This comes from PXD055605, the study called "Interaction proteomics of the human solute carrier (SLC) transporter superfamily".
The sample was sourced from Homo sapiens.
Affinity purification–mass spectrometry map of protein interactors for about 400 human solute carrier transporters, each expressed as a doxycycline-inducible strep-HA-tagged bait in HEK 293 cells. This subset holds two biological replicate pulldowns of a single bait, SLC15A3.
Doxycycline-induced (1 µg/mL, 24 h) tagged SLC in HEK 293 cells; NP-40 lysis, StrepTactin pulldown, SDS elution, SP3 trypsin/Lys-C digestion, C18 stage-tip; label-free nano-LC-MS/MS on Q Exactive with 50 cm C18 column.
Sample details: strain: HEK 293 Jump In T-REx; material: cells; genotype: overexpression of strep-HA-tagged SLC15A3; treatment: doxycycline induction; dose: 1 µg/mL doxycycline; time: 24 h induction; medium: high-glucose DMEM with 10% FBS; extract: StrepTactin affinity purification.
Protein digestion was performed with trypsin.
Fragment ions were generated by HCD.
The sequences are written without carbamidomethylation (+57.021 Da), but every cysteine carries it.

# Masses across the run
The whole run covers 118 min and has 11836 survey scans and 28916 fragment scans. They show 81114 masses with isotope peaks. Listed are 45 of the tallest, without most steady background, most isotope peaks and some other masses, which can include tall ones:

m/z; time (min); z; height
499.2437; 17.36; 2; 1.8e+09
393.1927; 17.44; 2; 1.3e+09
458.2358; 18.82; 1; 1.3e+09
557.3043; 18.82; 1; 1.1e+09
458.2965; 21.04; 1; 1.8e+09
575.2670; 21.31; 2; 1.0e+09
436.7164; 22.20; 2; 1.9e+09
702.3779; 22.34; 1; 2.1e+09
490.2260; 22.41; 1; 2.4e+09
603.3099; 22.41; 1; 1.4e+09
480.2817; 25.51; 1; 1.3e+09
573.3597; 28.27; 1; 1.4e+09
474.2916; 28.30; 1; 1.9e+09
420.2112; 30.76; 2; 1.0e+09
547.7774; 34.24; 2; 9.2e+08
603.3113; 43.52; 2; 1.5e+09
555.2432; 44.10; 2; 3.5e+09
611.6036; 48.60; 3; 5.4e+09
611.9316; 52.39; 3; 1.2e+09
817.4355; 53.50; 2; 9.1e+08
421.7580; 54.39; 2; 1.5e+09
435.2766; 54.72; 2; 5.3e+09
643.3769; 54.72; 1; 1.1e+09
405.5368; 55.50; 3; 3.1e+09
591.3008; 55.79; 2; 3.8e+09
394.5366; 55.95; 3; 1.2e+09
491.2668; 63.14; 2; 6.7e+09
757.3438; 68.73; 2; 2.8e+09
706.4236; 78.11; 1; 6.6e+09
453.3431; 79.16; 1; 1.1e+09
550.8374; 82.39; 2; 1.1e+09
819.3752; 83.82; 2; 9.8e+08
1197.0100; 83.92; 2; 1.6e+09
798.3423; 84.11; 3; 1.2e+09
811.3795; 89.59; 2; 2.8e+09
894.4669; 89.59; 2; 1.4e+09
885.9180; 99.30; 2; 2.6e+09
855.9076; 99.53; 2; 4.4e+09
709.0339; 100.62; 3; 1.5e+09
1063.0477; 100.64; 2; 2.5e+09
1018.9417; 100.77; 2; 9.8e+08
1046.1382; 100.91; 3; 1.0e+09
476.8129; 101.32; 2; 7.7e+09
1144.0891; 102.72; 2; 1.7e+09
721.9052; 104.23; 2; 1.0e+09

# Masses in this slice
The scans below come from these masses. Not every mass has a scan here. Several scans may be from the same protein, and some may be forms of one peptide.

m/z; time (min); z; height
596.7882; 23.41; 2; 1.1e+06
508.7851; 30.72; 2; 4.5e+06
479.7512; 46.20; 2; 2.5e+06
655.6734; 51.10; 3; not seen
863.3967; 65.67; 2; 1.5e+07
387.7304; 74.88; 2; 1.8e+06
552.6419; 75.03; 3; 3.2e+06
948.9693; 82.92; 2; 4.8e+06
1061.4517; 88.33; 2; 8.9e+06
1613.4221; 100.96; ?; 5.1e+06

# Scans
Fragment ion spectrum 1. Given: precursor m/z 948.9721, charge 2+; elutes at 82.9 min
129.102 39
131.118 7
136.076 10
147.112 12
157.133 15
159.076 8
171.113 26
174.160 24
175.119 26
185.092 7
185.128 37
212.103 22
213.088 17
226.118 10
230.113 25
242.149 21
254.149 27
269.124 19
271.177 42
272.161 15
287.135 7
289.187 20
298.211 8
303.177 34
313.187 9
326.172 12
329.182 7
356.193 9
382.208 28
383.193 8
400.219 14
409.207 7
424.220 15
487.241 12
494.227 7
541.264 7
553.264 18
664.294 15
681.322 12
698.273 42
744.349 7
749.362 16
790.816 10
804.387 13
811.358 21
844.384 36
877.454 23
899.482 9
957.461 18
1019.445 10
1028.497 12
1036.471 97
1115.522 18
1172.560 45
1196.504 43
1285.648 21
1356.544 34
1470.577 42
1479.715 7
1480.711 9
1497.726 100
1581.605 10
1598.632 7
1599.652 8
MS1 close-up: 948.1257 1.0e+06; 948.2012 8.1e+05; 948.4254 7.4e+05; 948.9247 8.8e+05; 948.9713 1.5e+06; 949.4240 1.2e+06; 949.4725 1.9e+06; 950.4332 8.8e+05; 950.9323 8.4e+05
Peak annotations: none made
Candidate peptides: no reliable match

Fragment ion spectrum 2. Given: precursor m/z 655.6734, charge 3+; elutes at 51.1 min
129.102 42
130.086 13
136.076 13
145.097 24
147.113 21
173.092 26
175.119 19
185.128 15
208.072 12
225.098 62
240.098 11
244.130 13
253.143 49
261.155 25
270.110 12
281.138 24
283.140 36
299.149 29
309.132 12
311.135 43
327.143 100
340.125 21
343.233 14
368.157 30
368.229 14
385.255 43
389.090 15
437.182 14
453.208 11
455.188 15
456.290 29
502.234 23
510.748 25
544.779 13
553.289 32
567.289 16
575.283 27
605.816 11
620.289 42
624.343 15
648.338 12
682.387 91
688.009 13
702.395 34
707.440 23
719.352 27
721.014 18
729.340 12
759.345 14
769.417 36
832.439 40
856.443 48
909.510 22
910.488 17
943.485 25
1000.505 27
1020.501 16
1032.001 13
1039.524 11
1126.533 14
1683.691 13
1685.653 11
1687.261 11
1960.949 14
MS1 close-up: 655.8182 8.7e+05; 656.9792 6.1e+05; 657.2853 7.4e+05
Peak annotations:
m/z 129.102: y1-H2O
m/z 130.086: y1-NH3
m/z 147.113: y1
m/z 225.098: b2
m/z 244.130: y2-NH3
m/z 261.155: y2
m/z 340.125: b3
m/z 453.208: b4
m/z 502.234: b10-NH3^2
m/z 510.748: b10^2
m/z 567.289: b11^2
m/z 620.289: y5
m/z 719.352: y6
m/z 832.439: y7
Candidate peptides:
1) SHDLKPNGGNILVTEENK (confidence 99%)
From: E3 ubiquitin-protein ligase Itchy homolog (ITCH, Q96J02)

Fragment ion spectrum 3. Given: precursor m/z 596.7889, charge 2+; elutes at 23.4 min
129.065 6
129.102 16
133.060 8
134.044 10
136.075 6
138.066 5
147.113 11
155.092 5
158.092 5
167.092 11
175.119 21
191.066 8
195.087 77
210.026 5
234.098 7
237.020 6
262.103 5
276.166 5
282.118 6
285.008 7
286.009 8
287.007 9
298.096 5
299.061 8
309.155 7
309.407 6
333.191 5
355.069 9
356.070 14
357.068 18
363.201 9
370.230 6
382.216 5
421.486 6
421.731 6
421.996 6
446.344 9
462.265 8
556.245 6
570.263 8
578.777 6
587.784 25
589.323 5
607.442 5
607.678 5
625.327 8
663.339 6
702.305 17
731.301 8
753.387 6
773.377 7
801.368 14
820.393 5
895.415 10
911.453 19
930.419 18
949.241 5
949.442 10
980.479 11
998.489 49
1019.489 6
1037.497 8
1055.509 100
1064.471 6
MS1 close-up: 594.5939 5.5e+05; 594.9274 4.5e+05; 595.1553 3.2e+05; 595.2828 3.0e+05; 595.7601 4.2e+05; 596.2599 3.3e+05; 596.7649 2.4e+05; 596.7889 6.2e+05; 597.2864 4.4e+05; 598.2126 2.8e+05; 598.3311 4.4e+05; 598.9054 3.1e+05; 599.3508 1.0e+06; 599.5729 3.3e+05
Peak annotations:
m/z 136.075: immonium Y
m/z 158.092: y1-NH3
m/z 167.092: a2
m/z 175.119: y1
m/z 195.087: b2
m/z 276.166: y2
m/z 282.118: b3
m/z 363.201: y3
m/z 462.265: y4
m/z 587.784: parent-H2O^2
m/z 625.327: y5
m/z 731.301: b7
m/z 753.387: y6
m/z 911.453: y8
m/z 980.479: y9-H2O
m/z 998.489: y9
m/z 1037.497: y10-H2O
m/z 1055.509: y10
Candidate peptides:
1) HGSGTQYVSTR (confidence 99%)
From: Protein ARK2N (ARK2N, Q96B23)

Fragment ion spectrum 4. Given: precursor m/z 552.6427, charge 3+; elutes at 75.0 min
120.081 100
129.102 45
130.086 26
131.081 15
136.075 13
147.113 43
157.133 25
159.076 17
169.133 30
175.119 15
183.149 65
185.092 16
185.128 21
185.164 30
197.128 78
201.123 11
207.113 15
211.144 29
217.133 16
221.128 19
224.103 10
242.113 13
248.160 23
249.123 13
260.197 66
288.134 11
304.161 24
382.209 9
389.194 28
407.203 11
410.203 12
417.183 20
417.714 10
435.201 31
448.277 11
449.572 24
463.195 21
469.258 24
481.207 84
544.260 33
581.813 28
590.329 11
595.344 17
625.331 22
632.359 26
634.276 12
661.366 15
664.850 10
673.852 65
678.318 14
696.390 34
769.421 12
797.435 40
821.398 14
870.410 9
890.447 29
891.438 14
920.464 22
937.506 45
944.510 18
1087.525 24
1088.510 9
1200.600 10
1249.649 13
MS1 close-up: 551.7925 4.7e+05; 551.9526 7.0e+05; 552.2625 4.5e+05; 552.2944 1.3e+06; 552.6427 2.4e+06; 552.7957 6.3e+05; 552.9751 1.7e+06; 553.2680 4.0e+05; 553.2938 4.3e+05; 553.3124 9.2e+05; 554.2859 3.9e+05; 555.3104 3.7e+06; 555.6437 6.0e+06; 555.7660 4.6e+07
Peak annotations:
m/z 129.102: y1-H2O
m/z 130.086: y1-NH3
m/z 147.113: y1
m/z 169.133: a2
m/z 197.128: b2
m/z 224.103: int(PSG-H2O)
m/z 242.113: int(PSG)
m/z 260.197: y2
m/z 410.203: int(PSGPA)
m/z 449.572: y14^3
m/z 469.258: y9^2
m/z 581.813: y12^2
m/z 625.331: y13^2
m/z 632.359: y6
m/z 664.850: y14-H2O^2
m/z 673.852: y14^2
m/z 769.421: y7
m/z 937.506: y9
m/z 1249.649: y13
Candidate peptides:
1) VPLPSGPAPAHSLGDLK (confidence 99%)
From: Protein ENTREP3 (ENTREP3, P81408)

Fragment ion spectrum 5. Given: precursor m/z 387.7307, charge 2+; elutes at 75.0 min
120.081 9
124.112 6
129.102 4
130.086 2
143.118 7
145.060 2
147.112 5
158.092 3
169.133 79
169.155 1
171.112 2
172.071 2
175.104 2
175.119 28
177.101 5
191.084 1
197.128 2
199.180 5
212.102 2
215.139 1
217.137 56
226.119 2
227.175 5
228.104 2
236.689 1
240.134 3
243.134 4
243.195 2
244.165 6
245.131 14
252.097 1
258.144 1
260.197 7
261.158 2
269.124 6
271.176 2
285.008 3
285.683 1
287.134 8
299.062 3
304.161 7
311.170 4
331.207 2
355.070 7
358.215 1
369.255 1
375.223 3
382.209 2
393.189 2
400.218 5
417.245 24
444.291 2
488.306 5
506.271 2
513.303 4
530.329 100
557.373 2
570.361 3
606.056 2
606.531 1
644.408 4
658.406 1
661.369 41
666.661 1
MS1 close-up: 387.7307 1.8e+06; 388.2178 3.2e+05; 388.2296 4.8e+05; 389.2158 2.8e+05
Peak annotations:
m/z 129.102: y1-H2O
m/z 130.086: y1-NH3
m/z 147.112: y1
m/z 172.071: int(GN)
m/z 217.137: a2
m/z 245.131: b2
m/z 261.158: y2
m/z 358.215: b3
m/z 400.218: y4-NH3
m/z 417.245: y4
m/z 513.303: y5-NH3
m/z 530.329: y5
m/z 661.369: y6
Candidate peptides:
1) IMLVGNK (confidence 95%)
From: Ras-related protein Rab-11B (RAB11B, Q15907) (or a close relative)

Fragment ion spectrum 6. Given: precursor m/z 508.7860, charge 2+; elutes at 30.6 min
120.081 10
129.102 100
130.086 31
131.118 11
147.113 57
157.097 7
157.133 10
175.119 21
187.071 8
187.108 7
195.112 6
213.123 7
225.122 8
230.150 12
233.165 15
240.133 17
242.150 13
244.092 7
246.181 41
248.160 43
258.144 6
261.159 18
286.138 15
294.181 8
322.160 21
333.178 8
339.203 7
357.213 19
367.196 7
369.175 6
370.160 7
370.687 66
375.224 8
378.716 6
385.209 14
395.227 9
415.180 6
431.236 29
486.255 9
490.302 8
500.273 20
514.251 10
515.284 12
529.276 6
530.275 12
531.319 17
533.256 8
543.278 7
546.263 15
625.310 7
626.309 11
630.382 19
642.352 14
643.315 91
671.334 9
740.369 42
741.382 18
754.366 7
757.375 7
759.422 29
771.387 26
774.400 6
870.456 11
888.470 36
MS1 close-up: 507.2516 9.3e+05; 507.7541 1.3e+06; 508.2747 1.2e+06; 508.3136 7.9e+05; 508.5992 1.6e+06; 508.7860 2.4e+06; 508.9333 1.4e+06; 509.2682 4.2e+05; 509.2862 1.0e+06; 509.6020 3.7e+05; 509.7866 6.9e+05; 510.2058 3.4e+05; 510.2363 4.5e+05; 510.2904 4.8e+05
Peak annotations:
m/z 129.102: y1-H2O
m/z 130.086: y1-NH3
m/z 147.113: y1
m/z 230.150: a2
m/z 240.133: b2-H2O
m/z 246.181: y2
m/z 258.144: b2
m/z 286.138: int(EVG)
m/z 357.213: y3-H2O
m/z 369.175: b3-H2O
m/z 370.160: b3-NH3
m/z 375.224: y3
m/z 385.209: int(EVGV)
m/z 415.180: int(EEVG)
m/z 486.255: b4
m/z 500.273: parent-NH3^2
m/z 515.284: a5
m/z 531.319: y5
m/z 543.278: b5
m/z 630.382: y6
m/z 754.366: b7-NH3
m/z 759.422: y7
m/z 771.387: b7
m/z 870.456: b8
m/z 888.470: y8
Candidate peptides:
1) KEEVGVEVK (confidence 99%)
From: F-box only protein 21 (FBXO21, O94952)

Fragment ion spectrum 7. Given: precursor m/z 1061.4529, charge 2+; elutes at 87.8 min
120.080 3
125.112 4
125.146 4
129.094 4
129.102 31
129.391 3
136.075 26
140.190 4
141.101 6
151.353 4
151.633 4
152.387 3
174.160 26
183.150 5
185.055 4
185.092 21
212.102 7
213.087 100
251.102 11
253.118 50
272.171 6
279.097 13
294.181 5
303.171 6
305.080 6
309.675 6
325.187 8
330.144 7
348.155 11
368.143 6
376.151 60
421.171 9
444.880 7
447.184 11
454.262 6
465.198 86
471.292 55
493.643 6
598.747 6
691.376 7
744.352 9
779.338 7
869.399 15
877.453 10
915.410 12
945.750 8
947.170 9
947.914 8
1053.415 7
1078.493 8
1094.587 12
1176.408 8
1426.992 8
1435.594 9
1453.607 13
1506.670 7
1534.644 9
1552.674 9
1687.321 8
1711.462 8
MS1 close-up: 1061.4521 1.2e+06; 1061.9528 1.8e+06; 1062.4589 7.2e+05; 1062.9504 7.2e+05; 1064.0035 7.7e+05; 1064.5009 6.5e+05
Peak annotations: none made
Candidate peptides: no reliable match

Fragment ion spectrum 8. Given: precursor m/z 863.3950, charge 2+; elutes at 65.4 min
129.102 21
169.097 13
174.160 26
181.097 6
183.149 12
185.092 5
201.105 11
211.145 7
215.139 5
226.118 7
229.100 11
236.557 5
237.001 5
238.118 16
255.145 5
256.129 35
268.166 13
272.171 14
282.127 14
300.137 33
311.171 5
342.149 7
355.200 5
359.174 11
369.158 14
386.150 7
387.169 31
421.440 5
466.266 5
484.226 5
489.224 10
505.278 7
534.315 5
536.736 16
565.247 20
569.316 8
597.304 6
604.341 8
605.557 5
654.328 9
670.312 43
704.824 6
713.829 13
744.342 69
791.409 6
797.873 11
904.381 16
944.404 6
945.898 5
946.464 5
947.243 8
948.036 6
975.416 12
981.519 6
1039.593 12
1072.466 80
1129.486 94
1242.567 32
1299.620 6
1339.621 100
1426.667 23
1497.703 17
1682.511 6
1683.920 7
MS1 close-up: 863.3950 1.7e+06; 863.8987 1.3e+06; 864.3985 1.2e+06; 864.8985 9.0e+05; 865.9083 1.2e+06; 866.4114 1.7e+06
Peak annotations: none made
Candidate peptides: no peptide assigned

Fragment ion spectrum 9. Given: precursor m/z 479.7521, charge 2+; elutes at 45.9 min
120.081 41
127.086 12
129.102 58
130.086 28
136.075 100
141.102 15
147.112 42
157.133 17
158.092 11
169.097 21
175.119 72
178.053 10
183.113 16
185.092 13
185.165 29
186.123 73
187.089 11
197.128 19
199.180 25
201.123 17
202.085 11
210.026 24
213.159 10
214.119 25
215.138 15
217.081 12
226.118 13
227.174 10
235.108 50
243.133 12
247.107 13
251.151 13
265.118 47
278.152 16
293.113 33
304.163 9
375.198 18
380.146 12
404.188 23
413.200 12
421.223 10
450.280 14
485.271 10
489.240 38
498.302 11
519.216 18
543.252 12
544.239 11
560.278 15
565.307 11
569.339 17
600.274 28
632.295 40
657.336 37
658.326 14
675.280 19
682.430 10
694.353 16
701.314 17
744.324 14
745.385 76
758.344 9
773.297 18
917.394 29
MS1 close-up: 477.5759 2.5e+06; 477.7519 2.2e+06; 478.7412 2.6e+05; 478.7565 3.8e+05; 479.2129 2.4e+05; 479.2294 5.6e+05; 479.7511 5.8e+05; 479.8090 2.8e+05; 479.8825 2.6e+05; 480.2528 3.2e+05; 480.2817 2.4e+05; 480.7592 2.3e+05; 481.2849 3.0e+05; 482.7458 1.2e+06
Peak annotations:
m/z 158.092: y1-NH3
m/z 175.119: y1
m/z 186.123: a2
m/z 214.119: b2
m/z 404.188: y3
m/z 519.216: y4
m/z 632.295: y5
m/z 745.385: y6
Candidate peptides:
1) NVLLDNDR (confidence 99%)
From: Non-receptor tyrosine-protein kinase TYK2 (TYK2, P29597)

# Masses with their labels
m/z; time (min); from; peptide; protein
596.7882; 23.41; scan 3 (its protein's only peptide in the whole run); HGSGTQYVSTR; ARK2N (rests on one peptide)
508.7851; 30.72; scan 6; KEEVGVEVK; FBXO21
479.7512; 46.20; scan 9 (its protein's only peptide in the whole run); NVLLDNDR; TYK2 (rests on one peptide)
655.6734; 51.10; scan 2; SHDLKPNGGNILVTEENK; ITCH
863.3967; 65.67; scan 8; not assigned; -
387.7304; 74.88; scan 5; IMLVGNK; RAB11B (or a close relative)
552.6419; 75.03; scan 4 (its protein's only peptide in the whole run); VPLPSGPAPAHSLGDLK; ENTREP3 (rests on one peptide)
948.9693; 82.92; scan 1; not assigned; -
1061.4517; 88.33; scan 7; not assigned; -
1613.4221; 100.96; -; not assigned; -